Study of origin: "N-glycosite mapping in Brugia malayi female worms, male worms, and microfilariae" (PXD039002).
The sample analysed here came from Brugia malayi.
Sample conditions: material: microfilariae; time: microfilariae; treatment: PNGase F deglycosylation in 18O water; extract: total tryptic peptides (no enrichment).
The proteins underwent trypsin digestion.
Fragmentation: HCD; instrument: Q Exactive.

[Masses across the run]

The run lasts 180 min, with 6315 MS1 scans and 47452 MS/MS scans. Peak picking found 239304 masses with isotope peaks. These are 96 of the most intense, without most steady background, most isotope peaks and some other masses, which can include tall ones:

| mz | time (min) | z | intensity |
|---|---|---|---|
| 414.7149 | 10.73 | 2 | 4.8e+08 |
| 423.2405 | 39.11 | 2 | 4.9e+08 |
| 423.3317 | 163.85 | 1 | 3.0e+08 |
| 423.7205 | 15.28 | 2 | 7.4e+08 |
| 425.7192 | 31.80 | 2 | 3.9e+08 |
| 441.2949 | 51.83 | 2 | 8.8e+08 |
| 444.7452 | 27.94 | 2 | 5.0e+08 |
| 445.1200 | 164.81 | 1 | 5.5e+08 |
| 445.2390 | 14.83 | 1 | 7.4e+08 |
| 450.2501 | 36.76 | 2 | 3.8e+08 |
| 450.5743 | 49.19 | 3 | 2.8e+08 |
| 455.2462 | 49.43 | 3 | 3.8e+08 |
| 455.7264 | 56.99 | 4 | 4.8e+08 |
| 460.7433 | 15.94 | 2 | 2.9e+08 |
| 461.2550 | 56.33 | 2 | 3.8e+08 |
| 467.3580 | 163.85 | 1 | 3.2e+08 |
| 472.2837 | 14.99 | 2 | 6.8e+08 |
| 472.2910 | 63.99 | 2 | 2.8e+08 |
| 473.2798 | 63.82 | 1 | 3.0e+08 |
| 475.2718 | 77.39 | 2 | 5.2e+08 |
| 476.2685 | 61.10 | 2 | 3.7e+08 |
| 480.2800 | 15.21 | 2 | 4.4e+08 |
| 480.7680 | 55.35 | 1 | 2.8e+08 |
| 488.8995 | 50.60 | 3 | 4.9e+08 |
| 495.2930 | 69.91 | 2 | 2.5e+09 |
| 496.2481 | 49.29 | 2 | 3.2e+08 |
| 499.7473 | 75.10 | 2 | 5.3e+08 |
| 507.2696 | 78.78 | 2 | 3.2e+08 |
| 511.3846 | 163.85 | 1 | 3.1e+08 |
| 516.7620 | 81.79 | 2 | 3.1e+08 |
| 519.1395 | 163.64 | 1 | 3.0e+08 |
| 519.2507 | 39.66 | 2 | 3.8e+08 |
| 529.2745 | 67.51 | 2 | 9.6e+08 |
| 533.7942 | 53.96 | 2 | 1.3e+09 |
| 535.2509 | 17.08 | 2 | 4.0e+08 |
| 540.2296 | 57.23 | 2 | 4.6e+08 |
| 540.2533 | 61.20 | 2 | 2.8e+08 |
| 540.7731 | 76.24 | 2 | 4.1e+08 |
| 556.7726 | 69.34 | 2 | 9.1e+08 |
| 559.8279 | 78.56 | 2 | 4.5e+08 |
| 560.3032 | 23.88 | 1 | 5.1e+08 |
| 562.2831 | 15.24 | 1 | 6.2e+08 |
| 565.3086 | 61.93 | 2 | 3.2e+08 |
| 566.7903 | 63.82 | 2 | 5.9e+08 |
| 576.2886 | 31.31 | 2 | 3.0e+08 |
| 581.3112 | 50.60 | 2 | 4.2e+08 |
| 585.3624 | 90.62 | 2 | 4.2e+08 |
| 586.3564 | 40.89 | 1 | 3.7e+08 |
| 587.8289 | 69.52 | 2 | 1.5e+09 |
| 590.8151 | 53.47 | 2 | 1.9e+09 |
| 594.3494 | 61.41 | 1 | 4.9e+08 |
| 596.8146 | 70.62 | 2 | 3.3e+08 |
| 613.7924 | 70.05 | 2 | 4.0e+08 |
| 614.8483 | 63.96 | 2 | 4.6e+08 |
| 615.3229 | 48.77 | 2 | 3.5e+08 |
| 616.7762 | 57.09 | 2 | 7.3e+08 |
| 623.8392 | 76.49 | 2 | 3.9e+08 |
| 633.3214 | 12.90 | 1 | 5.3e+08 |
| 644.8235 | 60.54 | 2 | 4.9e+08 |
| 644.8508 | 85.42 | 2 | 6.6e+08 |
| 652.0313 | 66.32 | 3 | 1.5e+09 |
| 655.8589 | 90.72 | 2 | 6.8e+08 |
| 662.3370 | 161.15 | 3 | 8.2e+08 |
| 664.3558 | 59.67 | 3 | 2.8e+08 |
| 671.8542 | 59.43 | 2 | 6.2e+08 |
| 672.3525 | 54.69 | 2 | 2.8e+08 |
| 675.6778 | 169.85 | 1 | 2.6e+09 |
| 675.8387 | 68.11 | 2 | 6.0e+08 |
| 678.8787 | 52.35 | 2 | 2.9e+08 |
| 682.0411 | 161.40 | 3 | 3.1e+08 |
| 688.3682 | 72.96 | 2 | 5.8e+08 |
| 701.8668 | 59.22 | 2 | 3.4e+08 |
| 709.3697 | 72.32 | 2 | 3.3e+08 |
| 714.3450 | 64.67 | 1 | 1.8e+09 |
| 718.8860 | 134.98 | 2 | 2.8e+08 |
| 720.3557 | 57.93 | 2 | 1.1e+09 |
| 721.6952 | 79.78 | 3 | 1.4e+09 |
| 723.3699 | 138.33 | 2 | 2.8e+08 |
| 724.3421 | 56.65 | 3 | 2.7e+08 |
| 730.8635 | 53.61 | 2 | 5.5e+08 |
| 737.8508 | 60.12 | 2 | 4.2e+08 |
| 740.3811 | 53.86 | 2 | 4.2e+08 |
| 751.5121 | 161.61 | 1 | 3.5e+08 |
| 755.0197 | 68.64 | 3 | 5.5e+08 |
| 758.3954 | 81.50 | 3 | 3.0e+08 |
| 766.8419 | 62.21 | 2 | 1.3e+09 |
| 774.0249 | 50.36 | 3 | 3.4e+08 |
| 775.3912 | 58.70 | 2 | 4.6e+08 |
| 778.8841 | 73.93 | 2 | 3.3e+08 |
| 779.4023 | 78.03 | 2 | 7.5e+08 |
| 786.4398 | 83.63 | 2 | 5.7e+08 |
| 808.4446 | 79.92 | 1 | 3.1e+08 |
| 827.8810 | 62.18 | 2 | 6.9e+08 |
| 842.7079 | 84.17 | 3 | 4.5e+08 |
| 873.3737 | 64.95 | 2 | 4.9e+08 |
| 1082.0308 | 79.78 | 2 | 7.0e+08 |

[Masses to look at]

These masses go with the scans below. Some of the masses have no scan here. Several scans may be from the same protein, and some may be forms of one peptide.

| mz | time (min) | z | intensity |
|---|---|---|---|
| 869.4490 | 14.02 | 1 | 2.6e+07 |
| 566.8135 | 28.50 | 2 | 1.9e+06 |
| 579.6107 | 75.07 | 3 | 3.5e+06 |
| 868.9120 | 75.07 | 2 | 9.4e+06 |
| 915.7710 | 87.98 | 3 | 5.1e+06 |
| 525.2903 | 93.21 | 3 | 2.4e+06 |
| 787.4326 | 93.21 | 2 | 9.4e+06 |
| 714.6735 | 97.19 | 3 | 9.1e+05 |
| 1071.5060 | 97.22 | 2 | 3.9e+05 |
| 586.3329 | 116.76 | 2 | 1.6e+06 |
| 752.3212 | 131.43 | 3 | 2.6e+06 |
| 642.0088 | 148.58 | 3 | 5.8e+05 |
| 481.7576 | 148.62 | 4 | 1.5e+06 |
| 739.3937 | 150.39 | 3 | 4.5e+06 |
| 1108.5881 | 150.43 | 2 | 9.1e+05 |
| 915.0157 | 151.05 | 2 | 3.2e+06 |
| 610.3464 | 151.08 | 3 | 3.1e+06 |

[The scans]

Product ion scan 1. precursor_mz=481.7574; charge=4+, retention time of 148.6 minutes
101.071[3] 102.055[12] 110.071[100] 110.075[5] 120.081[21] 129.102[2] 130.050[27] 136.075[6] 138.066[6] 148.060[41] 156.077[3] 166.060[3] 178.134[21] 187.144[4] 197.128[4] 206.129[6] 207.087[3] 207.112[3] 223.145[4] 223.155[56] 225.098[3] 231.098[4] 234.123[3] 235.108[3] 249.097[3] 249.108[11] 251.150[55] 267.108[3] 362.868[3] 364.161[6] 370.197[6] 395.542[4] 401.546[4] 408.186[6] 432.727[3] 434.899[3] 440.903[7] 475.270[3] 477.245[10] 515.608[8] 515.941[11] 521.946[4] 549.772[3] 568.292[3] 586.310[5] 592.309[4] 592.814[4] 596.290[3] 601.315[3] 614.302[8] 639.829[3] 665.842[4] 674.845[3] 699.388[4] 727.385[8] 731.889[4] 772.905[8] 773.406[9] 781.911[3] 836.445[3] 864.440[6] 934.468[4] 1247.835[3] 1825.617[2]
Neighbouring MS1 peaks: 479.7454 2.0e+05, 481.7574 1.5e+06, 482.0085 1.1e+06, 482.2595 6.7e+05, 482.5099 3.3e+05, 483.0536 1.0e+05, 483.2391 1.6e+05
Fragment matches: 148.06 -> y1 +E, 249.11 -> y2 +T, 251.15 -> b2 +HL, 477.25 -> b4 +PE, 614.30 -> b5 +H, 727.39 -> b6 +I, 864.44 -> b7 +H, 432.73 -> b7^2, 601.32 -> b10^2 +IHS, 674.85 -> b11^2 +F, 781.91 -> b13^2 +IT, 130.05 -> y1-H2O, 231.10 -> y2-H2O, 596.29 -> b5-H2O, 592.31 -> b10-H2O^2, 665.84 -> b11-H2O^2, 772.91 -> b13-H2O^2, 223.16 -> a2, 586.31 -> a5, 699.39 -> a6, 836.45 -> a7, 207.09 -> HS-H2O internal, 207.11 -> SF-CO internal, 225.10 -> HS internal, 235.11 -> SF internal, 249.10 -> EH-H2O internal, 267.11 -> EH internal, 364.16 -> PEH internal, 102.06 -> Imm-E, 110.07 -> Imm-H, 120.08 -> Imm-F, 592.81 -> b10-H2O^2 13C, 773.41 -> b13-H2O^2 13C
What it could be:
1) HLPEHIHIHSFITLTE, 0.99

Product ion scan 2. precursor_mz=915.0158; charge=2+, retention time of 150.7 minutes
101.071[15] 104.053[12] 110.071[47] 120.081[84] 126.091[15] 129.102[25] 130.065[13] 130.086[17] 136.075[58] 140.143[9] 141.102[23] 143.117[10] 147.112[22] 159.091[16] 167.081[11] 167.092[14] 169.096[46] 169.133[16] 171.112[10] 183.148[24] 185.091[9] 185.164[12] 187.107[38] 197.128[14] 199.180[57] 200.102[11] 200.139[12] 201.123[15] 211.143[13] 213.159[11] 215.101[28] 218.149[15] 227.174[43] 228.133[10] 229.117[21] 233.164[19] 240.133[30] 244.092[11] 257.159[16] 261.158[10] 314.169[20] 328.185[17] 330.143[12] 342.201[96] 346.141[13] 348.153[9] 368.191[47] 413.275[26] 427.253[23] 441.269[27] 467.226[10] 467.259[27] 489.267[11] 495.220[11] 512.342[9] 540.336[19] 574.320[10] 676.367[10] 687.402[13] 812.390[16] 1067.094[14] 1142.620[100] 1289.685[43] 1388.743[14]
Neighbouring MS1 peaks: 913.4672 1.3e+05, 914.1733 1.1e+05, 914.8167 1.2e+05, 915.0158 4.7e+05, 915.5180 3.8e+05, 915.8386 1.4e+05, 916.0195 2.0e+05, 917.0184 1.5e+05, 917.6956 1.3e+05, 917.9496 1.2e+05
Fragment matches: 147.11 -> y1 +K, 218.15 -> y2 +A, 676.37 -> y6, 1142.62 -> y11, 1289.69 -> y12 +F, 1388.74 -> y13 +V, 227.17 -> b2 +LL, 342.20 -> b3 +D, 441.27 -> b4 +V, 540.34 -> b5 +V, 687.40 -> b6 +F, 129.10 -> y1-H2O, 130.09 -> y1-NH3, 200.14 -> y2-H2O, 201.12 -> y2-NH3, 199.18 -> a2, 413.28 -> a4, 512.34 -> a5, 240.13 -> PAA internal, 314.17 -> DVV internal, 328.19 -> LDV internal, 346.14 -> MVD internal, 368.19 -> PAAQ internal, 427.25 -> LDVV internal, 467.26 -> PAAQV internal, 101.07 -> Imm-Q, 104.05 -> Imm-M, 120.08 -> Imm-F
What it could be:
1) LLDVVFPAAQVMVDIAK, 0.99

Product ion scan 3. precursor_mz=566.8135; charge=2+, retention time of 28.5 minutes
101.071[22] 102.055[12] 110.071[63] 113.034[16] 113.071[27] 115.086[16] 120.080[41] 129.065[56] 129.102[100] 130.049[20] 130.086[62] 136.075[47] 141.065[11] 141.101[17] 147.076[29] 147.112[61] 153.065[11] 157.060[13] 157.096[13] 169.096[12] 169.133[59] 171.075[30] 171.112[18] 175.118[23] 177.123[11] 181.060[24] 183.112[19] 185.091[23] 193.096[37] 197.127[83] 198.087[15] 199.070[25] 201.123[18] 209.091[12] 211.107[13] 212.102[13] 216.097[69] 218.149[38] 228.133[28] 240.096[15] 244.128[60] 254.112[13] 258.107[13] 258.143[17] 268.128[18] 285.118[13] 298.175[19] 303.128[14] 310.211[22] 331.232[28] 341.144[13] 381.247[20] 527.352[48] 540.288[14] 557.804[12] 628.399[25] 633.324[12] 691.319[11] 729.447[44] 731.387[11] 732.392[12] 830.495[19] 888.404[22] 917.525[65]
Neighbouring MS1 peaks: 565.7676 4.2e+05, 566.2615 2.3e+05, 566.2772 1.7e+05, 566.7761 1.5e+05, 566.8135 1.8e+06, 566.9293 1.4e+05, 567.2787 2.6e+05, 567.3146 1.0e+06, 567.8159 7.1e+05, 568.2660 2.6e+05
Fragment matches: 147.11 -> y1 +K, 218.15 -> y2 +A, 331.23 -> y3 +I, 527.35 -> y5 +PV, 628.40 -> y6 +T, 729.45 -> y7 +T, 830.50 -> y8 +T, 917.53 -> y9 +S, 216.10 -> b2 +TN, 303.13 -> b3 +S, 129.10 -> y1-H2O, 130.09 -> y1-NH3, 201.12 -> y2-NH3, 198.09 -> b2-H2O, 199.07 -> b2-NH3, 285.12 -> b3-H2O, 557.80 -> parent-H2O^2, 298.18 -> TPV internal, 310.21 -> PVI internal, 381.25 -> PVIA internal
What it could be:
1) TNSTTTPVIAK, 0.99

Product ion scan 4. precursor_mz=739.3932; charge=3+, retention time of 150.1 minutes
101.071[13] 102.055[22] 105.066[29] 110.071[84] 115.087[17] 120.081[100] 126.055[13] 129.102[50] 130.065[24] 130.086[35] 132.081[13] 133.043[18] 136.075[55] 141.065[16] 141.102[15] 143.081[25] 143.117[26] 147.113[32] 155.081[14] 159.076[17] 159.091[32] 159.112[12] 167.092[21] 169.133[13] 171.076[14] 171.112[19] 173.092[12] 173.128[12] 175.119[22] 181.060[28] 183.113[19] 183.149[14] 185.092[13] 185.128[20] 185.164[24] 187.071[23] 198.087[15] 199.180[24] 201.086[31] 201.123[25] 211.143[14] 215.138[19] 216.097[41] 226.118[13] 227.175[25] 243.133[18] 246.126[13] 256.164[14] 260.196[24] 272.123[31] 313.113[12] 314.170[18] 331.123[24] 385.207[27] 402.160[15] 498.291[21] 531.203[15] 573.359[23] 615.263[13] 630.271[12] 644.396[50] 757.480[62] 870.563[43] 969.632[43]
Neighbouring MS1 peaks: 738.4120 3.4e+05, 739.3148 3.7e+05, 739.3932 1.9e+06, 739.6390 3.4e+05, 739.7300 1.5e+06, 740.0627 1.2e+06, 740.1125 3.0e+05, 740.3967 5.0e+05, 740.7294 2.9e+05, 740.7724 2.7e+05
Fragment matches: 147.11 -> y1 +K, 260.20 -> y2 +L, 573.36 -> y5 +AEL, 644.40 -> y6 +A, 757.48 -> y7 +L, 870.56 -> y8 +I, 969.63 -> y9 +V, 216.10 -> b2 +SQ, 331.12 -> b3 +D, 402.16 -> b4 +A, 531.20 -> b5 +E, 630.27 -> b6 +V, 129.10 -> y1-H2O, 130.09 -> y1-NH3, 198.09 -> b2-H2O, 313.11 -> b3-H2O, 256.16 -> LAA internal, 272.12 -> VGD internal, 314.17 -> AEL internal, 385.21 -> LAAE internal, 101.07 -> Imm-Q, 102.06 -> Imm-E
What it could be:
1) SQDAEVGDGTTSVVILAAELLK, 0.99

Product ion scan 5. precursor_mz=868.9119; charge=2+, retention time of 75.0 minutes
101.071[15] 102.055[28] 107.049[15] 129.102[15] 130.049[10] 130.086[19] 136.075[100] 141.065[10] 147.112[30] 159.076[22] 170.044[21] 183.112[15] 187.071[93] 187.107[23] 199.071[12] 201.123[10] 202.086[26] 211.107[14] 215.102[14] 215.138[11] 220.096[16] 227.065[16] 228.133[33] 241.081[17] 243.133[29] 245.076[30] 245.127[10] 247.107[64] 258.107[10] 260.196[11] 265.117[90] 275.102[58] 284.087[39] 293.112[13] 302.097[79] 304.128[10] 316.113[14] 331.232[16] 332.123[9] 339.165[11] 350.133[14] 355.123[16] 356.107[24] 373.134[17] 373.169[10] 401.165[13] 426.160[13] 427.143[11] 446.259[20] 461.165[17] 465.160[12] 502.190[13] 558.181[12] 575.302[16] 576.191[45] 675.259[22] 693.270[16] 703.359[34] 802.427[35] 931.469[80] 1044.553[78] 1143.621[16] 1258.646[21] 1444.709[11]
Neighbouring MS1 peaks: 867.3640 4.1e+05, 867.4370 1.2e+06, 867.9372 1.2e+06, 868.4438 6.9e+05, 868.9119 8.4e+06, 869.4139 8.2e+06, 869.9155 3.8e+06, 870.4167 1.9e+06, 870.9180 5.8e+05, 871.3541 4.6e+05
Fragment matches: 147.11 -> y1 +K, 260.20 -> y2 +I, 331.23 -> y3 +A, 446.26 -> y4 +D, 575.30 -> y5 +E, 703.36 -> y6 +Q, 802.43 -> y7 +V, 931.47 -> y8 +E, 1044.55 -> y9 +I, 1143.62 -> y10 +V, 1258.65 -> y11 +D, 1444.71 -> y13 +GE, 293.11 -> b2 +EY, 350.13 -> b3 +G, 693.27 -> b6 +EDV, 129.10 -> y1-H2O, 130.09 -> y1-NH3, 275.10 -> b2-H2O, 332.12 -> b3-H2O, 461.17 -> b4-H2O, 576.19 -> b5-H2O, 675.26 -> b6-H2O, 102.06 -> a1, 265.12 -> a2, 159.08 -> GE-CO internal, 187.07 -> GE internal, 187.11 -> DV-CO internal, 215.10 -> DV internal, 215.14 -> IE-CO internal, 227.07 -> ED-H2O internal, 228.13 -> VQ internal, 243.13 -> IE internal, 245.08 -> ED internal, 258.11 -> QE internal, 284.09 -> GED-H2O internal, 302.10 -> GED internal, 316.11 -> EDA internal, 355.12 -> QED-H2O internal, 373.13 -> QED internal, 401.17 -> GEDV internal, 465.16 -> YGED internal, 101.07 -> Imm-Q, 136.08 -> Imm-Y
What it could be:
1) EYGEDVIEVQEDAIK, 0.99

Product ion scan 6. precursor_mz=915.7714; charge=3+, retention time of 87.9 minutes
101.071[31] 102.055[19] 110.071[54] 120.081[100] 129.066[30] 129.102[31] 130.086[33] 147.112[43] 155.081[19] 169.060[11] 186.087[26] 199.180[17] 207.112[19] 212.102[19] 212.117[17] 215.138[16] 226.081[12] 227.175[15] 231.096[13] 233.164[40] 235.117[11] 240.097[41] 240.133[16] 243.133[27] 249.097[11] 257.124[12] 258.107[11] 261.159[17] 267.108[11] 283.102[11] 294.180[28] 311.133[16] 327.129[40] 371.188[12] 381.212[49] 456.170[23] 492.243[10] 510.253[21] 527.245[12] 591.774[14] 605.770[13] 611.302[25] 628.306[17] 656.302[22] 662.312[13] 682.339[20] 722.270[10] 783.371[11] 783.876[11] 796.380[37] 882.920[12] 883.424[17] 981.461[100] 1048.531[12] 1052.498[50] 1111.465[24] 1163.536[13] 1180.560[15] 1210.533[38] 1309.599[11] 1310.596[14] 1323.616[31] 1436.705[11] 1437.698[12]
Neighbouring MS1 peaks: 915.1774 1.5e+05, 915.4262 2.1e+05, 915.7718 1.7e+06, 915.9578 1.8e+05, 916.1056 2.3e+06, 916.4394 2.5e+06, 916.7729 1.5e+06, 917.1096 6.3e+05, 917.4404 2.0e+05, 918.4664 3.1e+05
Fragment matches: 147.11 -> y1 +K, 294.18 -> y2 +F, 381.21 -> y3 +S, 510.25 -> y4 +E, 611.30 -> y5 +T, 682.34 -> y6 +A, 796.38 -> y7 +N, 981.46 -> y9 +GQ, 1052.50 -> y10 +A, 1180.56 -> y11 +Q, 1309.60 -> y12 +E, 261.16 -> b2 +FL, 656.30 -> b5 +EEH, 1111.47 -> b10, 1210.53 -> b11 +V, 605.77 -> b11^2, 1323.62 -> b12 +L, 662.31 -> b12^2, 1436.71 -> b13 +L, 783.37 -> b14^2 +E, 882.92 -> b16^2 +QA, 129.10 -> y1-H2O, 130.09 -> y1-NH3, 492.24 -> y4-H2O, 1163.54 -> y11-NH3, 233.16 -> a2, 628.31 -> a5, 129.07 -> AG internal, 155.08 -> PG internal, 186.09 -> GQ internal, 199.18 -> LL-CO internal, 212.10 -> PGG internal, 215.14 -> LE-CO internal, 227.18 -> LL internal, 231.10 -> TE internal, 235.12 -> HP internal, 240.10 -> EQ-H2O internal, 243.13 -> LE internal, 249.10 -> EH-H2O internal, 257.12 -> QAG internal, 258.11 -> EQ internal, 267.11 -> EH internal, 327.13 -> PGGD internal, 371.19 -> LEQ internal, 456.17 -> PGGDE internal, 101.07 -> Imm-Q, 102.06 -> Imm-E, 110.07 -> Imm-H, 120.08 -> Imm-F, 783.88 -> b14^2 13C, 883.42 -> b16^2 13C, 1310.60 -> y12 13C, 1437.70 -> b13 13C
What it could be:
1) FLEEHPGGDEVLLEQAGQNATESFK, 0.99

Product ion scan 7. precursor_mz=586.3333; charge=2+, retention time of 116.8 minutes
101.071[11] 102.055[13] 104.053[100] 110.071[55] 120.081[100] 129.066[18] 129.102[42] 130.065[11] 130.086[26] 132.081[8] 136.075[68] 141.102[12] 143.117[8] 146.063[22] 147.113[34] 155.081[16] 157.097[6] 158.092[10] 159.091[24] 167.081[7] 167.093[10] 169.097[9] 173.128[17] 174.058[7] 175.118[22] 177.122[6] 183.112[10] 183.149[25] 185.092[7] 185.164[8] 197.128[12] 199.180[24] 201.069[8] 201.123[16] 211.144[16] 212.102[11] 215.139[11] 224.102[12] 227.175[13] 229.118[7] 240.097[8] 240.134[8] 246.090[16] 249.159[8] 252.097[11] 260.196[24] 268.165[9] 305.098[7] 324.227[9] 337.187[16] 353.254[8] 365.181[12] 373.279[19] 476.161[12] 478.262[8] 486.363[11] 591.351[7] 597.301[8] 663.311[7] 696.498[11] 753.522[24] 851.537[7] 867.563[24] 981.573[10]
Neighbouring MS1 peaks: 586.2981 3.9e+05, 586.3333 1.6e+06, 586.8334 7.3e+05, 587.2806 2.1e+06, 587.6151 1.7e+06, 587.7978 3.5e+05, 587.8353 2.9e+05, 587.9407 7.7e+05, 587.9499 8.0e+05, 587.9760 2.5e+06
Fragment matches: 147.11 -> y1 +K, 260.20 -> y2 +L, 373.28 -> y3 +L, 486.36 -> y4 +I, 696.50 -> y6 +PI, 753.52 -> y7 +G, 867.56 -> y8 +N, 174.06 -> b1 +[+42.0106]-M, 305.10 -> b2 +M, 476.16 -> b4 +NG, 129.10 -> y1-H2O, 130.09 -> y1-NH3, 981.57 -> y9-NH3, 146.06 -> a1, 268.17 -> GPI internal, 324.23 -> PII internal, 104.05 -> Imm-M
What it could be:
1) [+42.0106]-MMNGPIILLK, 0.99

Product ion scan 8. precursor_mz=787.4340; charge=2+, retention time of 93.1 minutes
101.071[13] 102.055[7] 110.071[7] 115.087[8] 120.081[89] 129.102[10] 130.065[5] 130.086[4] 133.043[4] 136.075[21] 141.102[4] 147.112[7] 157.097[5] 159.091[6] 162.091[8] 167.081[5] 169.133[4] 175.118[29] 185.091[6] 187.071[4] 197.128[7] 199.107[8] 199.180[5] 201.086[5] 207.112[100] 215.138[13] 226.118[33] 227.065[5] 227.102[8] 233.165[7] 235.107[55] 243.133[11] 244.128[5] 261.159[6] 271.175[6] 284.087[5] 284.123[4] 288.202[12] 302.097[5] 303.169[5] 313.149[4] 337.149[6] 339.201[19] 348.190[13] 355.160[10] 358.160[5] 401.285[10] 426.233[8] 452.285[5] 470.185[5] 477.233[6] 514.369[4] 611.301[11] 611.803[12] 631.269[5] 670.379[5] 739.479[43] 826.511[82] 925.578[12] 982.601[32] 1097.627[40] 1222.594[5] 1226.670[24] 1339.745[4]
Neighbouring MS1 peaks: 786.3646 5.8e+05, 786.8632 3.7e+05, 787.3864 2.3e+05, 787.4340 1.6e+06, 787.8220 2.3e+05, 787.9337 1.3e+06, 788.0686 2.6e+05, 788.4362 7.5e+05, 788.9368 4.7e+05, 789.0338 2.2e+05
Fragment matches: 175.12 -> y1 +R, 288.20 -> y2 +I, 401.29 -> y3 +I, 514.37 -> y4 +L, 739.48 -> y6 +PQ, 826.51 -> y7 +S, 925.58 -> y8 +V, 982.60 -> y9 +G, 1097.63 -> y10 +D, 1226.67 -> y11 +E, 1339.75 -> y12 +I, 670.38 -> y12^2, 235.11 -> b2 +SF, 348.19 -> b3 +I, 477.23 -> b4 +E, 271.18 -> y2-NH3, 631.27 -> b6-H2O, 207.11 -> a2, 129.10 -> GV-CO internal, 157.10 -> GV internal, 167.08 -> SP-H2O internal, 185.09 -> SP internal, 215.14 -> IE-CO internal, 226.12 -> PQ internal, 233.17 -> FI-CO internal, 243.13 -> IE internal, 244.13 -> GVS internal, 261.16 -> FI internal, 284.09 -> EDG-H2O internal, 302.10 -> EDG internal, 313.15 -> SPQ internal, 339.20 -> PQL internal, 358.16 -> IED internal, 426.23 -> SPQL internal, 452.29 -> PQLI internal, 101.07 -> Imm-Q, 102.06 -> Imm-E, 120.08 -> Imm-F
What it could be:
1) SFIEDGVSPQLIIR, 0.99

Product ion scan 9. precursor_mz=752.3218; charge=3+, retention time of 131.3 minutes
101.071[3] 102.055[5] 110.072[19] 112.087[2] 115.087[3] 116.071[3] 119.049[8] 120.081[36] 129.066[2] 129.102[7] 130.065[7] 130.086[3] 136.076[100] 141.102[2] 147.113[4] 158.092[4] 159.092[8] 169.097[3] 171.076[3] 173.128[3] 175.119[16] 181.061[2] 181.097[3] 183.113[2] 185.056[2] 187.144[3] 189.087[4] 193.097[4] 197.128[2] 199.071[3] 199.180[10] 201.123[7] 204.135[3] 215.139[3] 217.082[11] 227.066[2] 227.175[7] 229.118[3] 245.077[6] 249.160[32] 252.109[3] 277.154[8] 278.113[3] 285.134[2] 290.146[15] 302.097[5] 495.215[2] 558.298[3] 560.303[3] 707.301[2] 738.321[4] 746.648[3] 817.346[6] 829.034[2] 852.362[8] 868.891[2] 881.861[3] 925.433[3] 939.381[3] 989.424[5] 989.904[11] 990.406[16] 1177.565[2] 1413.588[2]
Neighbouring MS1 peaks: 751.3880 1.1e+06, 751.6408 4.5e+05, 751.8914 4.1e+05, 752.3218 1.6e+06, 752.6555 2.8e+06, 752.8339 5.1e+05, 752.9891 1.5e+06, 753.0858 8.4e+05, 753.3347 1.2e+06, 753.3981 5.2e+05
Fragment matches: 175.12 -> y1 +R, 290.15 -> y2 +D, 738.32 -> y5 +WFD, 852.36 -> y6 +N, 989.42 -> y7 +H, 495.22 -> y7^2, 1413.59 -> y10 +YNF, 707.30 -> y10^2, 817.35 -> y12^2 +GY, 881.86 -> y13^2 +E, 939.38 -> y14^2 +D, 989.90 -> y15^2 +T, 277.15 -> b2 +YL, 158.09 -> y1-NH3, 249.16 -> a2, 746.65 -> parent-NH3^3, 187.14 -> LT-CO internal, 189.09 -> TD-CO internal, 197.13 -> LT-H2O internal, 199.07 -> TD-H2O internal, 215.14 -> LT internal, 217.08 -> TD internal, 227.07 -> DE-H2O internal, 245.08 -> DE internal, 252.11 -> HN internal, 278.11 -> YN internal, 285.13 -> FH internal, 302.10 -> DEG internal, 102.06 -> Imm-E, 110.07 -> Imm-H, 112.09 -> Imm-R-NH3, 120.08 -> Imm-F, 136.08 -> Imm-Y, 159.09 -> Imm-W, 990.41 -> y15^2 13C
What it could be:
1) YLTDEGYYNFHNWFDDR, 0.99

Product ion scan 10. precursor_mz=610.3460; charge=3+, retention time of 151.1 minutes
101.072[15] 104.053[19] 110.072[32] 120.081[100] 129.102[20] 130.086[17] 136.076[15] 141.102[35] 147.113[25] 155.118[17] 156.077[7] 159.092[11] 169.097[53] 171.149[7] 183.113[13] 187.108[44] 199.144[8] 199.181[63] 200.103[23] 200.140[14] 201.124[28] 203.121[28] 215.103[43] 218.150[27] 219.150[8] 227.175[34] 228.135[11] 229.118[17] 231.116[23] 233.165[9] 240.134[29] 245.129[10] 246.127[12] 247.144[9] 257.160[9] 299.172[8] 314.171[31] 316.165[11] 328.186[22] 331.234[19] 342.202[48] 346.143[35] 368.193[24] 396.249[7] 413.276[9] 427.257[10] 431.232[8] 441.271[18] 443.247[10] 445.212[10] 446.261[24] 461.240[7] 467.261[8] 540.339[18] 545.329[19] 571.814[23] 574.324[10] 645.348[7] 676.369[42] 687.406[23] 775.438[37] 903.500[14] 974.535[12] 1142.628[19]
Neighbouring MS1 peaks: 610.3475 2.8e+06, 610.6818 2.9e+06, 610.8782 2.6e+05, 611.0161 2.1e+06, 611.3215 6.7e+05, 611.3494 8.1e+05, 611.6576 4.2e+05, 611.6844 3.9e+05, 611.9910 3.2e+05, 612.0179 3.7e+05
The same neutral mass as scan 2, in a different charge state and at about the same time. Shared peaks include that scan's b3, b4, b5, b6, y1, y2, y6 and y11.
Fragment matches: 147.11 -> y1 +K, 218.15 -> y2 +A, 331.23 -> y3 +I, 446.26 -> y4 +D, 545.33 -> y5 +V, 676.37 -> y6 +M, 775.44 -> y7 +V, 903.50 -> y8 +Q, 974.54 -> y9 +A, 1142.63 -> y11 +PA, 571.81 -> y11^2, 645.35 -> y12^2 +F, 227.18 -> b2 +LL, 342.20 -> b3 +D, 441.27 -> b4 +V, 540.34 -> b5 +V, 687.41 -> b6 +F, 129.10 -> y1-H2O, 130.09 -> y1-NH3, 200.14 -> y2-H2O, 201.12 -> y2-NH3, 443.25 -> y8-H2O^2, 199.18 -> a2, 413.28 -> a4, 141.10 -> PA-CO internal, 169.10 -> PA internal, 171.15 -> VV-CO internal, 187.11 -> DV-CO internal, 199.14 -> VV internal, 200.10 -> AQ internal, 203.12 -> VM-CO internal, 215.10 -> DV internal, 219.15 -> VF-CO internal, 228.14 -> QV internal, 229.12 -> LD internal, 231.12 -> VM internal, 240.13 -> PAA internal, 245.13 -> FP internal, 247.14 -> VF internal, 299.17 -> AQV internal, 314.17 -> DVV internal, 316.17 -> FPA internal, 328.19 -> LDV internal, 346.14 -> MVD internal, 368.19 -> PAAQ internal, 427.26 -> LDVV internal, 445.21 -> VMVD internal, 461.24 -> DVVF internal, 467.26 -> PAAQV internal, 101.07 -> Imm-Q, 104.05 -> Imm-M, 120.08 -> Imm-F
What it could be:
1) LLDVVFPAAQVMVDIAK, 0.99

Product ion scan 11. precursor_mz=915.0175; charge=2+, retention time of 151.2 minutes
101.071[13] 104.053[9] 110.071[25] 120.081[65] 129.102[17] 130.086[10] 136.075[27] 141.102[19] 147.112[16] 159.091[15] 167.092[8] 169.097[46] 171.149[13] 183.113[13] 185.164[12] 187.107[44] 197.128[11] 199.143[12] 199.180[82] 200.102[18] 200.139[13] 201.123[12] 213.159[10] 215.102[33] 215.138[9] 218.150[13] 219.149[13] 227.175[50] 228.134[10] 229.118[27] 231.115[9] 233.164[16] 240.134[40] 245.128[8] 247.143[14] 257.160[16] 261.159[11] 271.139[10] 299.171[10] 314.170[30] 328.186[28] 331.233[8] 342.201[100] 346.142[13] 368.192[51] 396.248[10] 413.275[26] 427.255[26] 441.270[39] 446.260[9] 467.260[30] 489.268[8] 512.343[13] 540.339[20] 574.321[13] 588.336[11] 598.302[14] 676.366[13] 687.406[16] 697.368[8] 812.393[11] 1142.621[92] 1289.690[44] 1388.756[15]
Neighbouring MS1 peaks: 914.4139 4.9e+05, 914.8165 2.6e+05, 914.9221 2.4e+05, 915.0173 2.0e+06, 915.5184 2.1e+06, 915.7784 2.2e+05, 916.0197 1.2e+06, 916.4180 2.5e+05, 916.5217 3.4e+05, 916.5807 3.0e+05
The same precursor as scan 2. Shared peaks include scan 2's b5, b6, y1, y2, y6, y11, y12 and y13.
Fragment matches: 147.11 -> y1 +K, 218.15 -> y2 +A, 331.23 -> y3 +I, 446.26 -> y4 +D, 676.37 -> y6 +MV, 1142.62 -> y11, 1289.69 -> y12 +F, 1388.76 -> y13 +V, 227.18 -> b2 +LL, 342.20 -> b3 +D, 441.27 -> b4 +V, 540.34 -> b5 +V, 687.41 -> b6 +F, 129.10 -> y1-H2O, 130.09 -> y1-NH3, 200.14 -> y2-H2O, 201.12 -> y2-NH3, 199.18 -> a2, 413.28 -> a4, 512.34 -> a5, 141.10 -> PA-CO internal, 169.10 -> PA internal, 171.15 -> VV-CO internal, 187.11 -> DV-CO internal, 199.14 -> VV internal, 200.10 -> AQ internal, 215.10 -> DV internal, 219.15 -> VF-CO internal, 228.13 -> QV internal, 229.12 -> LD internal, 231.12 -> VM internal, 240.13 -> PAA internal, 245.13 -> FP internal, 247.14 -> VF internal, 271.14 -> AAQ internal, 299.17 -> AQV internal, 314.17 -> DVV internal, 328.19 -> LDV internal, 346.14 -> MVD internal, 368.19 -> PAAQ internal, 427.26 -> LDVV internal, 467.26 -> PAAQV internal, 598.30 -> PAAQVM internal, 101.07 -> Imm-Q, 104.05 -> Imm-M, 120.08 -> Imm-F
What it could be:
1) LLDVVFPAAQVMVDIAK, 0.99

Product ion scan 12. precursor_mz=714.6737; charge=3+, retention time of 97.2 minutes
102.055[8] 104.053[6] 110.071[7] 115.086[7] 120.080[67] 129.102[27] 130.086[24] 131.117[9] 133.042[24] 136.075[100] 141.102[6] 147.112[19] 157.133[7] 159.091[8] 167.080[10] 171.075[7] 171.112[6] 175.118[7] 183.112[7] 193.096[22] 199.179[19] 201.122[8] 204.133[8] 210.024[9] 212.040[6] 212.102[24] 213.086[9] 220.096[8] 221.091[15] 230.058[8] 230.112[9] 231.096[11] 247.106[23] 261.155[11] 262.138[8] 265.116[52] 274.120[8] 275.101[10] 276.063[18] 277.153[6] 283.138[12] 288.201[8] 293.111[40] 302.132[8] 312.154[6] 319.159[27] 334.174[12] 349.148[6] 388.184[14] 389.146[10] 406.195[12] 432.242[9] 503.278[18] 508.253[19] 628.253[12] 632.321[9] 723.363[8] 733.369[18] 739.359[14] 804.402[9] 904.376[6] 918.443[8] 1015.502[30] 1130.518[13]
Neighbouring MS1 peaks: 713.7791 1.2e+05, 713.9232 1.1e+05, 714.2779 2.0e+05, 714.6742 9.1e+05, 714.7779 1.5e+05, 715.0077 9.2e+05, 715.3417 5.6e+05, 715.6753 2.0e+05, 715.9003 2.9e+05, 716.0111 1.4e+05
Fragment matches: 147.11 -> y1 +K, 262.14 -> y2 +D, 319.16 -> y3 +G, 432.24 -> y4 +I, 503.28 -> y5 +A, 632.32 -> y6 +E, 733.37 -> y7 +T, 804.40 -> y8 +A, 918.44 -> y9 +N, 1015.50 -> y10 +P, 508.25 -> y10^2, 1130.52 -> y11 +D, 293.11 -> b2 +EY, 406.20 -> b3 +L, 739.36 -> b6 +IGY, 129.10 -> y1-H2O, 130.09 -> y1-NH3, 302.13 -> y3-NH3, 275.10 -> b2-H2O, 388.18 -> b3-H2O, 102.06 -> a1, 265.12 -> a2, 171.11 -> IG internal, 193.10 -> GY-CO internal, 212.10 -> PN internal, 213.09 -> DP internal, 221.09 -> GY internal, 231.10 -> TE internal, 274.12 -> LC[+57.0215] internal, 276.06 -> C[+57.0215]D internal, 277.15 -> YL internal, 283.14 -> PNA internal, 334.17 -> IGY internal, 389.15 -> LC[+57.0215]D internal, 133.04 -> Imm-C(cam), 136.08 -> Imm-Y
What it could be:
1) EYLIGYLC[+57.0215]DPNATEAIGDK, 0.99

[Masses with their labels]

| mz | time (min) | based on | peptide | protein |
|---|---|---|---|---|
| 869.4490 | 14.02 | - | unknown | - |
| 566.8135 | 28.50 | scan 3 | TNSTTTPVIAK | bma-cytb-5.2 |
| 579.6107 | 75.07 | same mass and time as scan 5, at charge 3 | EYGEDVIEVQEDAIK | Adenine phosphoribosyltransferase (A0A0K0IZE9) |
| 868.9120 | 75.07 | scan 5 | EYGEDVIEVQEDAIK | Adenine phosphoribosyltransferase (A0A0K0IZE9) |
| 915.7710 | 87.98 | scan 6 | FLEEHPGGDEVLLEQAGQNATESFK | bma-cytb-5.2 |
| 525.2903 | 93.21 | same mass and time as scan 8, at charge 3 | SFIEDGVSPQLIIR | T-complex protein 1 subunit eta (A0A8L7SQF4) |
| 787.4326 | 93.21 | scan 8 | SFIEDGVSPQLIIR | T-complex protein 1 subunit eta (A0A8L7SQF4) |
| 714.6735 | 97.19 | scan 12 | EYLIGYLC[+57.0215]DPNATEAIGDK | bma-cytb-5.2 |
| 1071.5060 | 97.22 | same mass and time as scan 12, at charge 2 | EYLIGYLC[+57.0215]DPNATEAIGDK | bma-cytb-5.2 |
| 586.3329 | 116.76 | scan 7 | [+42.0106]-MMNGPIILLK | T-complex protein 1 subunit eta (A0A8L7SQF4) |
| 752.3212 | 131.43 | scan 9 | YLTDEGYYNFHNWFDDR | Dolichyl-diphosphooligosaccharide--protein glycosyltransferase subunit STT3A (A0A0J9XSG2) |
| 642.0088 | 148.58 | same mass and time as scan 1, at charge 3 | HLPEHIHIHSFITLTE | Adenine phosphoribosyltransferase (A0A0K0IZE9) |
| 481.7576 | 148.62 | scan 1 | HLPEHIHIHSFITLTE | Adenine phosphoribosyltransferase (A0A0K0IZE9) |
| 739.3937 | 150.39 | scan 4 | SQDAEVGDGTTSVVILAAELLK | T-complex protein 1 subunit eta (A0A8L7SQF4) |
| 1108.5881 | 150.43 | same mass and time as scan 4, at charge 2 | SQDAEVGDGTTSVVILAAELLK | T-complex protein 1 subunit eta (A0A8L7SQF4) |
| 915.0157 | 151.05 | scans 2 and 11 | LLDVVFPAAQVMVDIAK | T-complex protein 1 subunit eta (A0A8L7SQF4) |
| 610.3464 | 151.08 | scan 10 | LLDVVFPAAQVMVDIAK | T-complex protein 1 subunit eta (A0A8L7SQF4) |

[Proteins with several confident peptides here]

- Scans 1 and 5: 2 peptides of Adenine phosphoribosyltransferase (Bm13892, A0A0K0IZE9). These scans cover residues 149-163 and 212-227 of its 227 residues.
- Scans 2, 4, 7, 8, 10 and 11: 4 peptides of T-complex protein 1 subunit eta (Bm1_22985, A0A8L7SQF4). These scans cover residues 1-10, 68-106 and 110-123 of its 532 residues.
- Scans 3, 6 and 12: 3 peptides of Cytochrome b5 (bma-cytb-5.2, A0A0K0JLT9). These scans cover residues 39-63 and 77-106 of its 144 residues.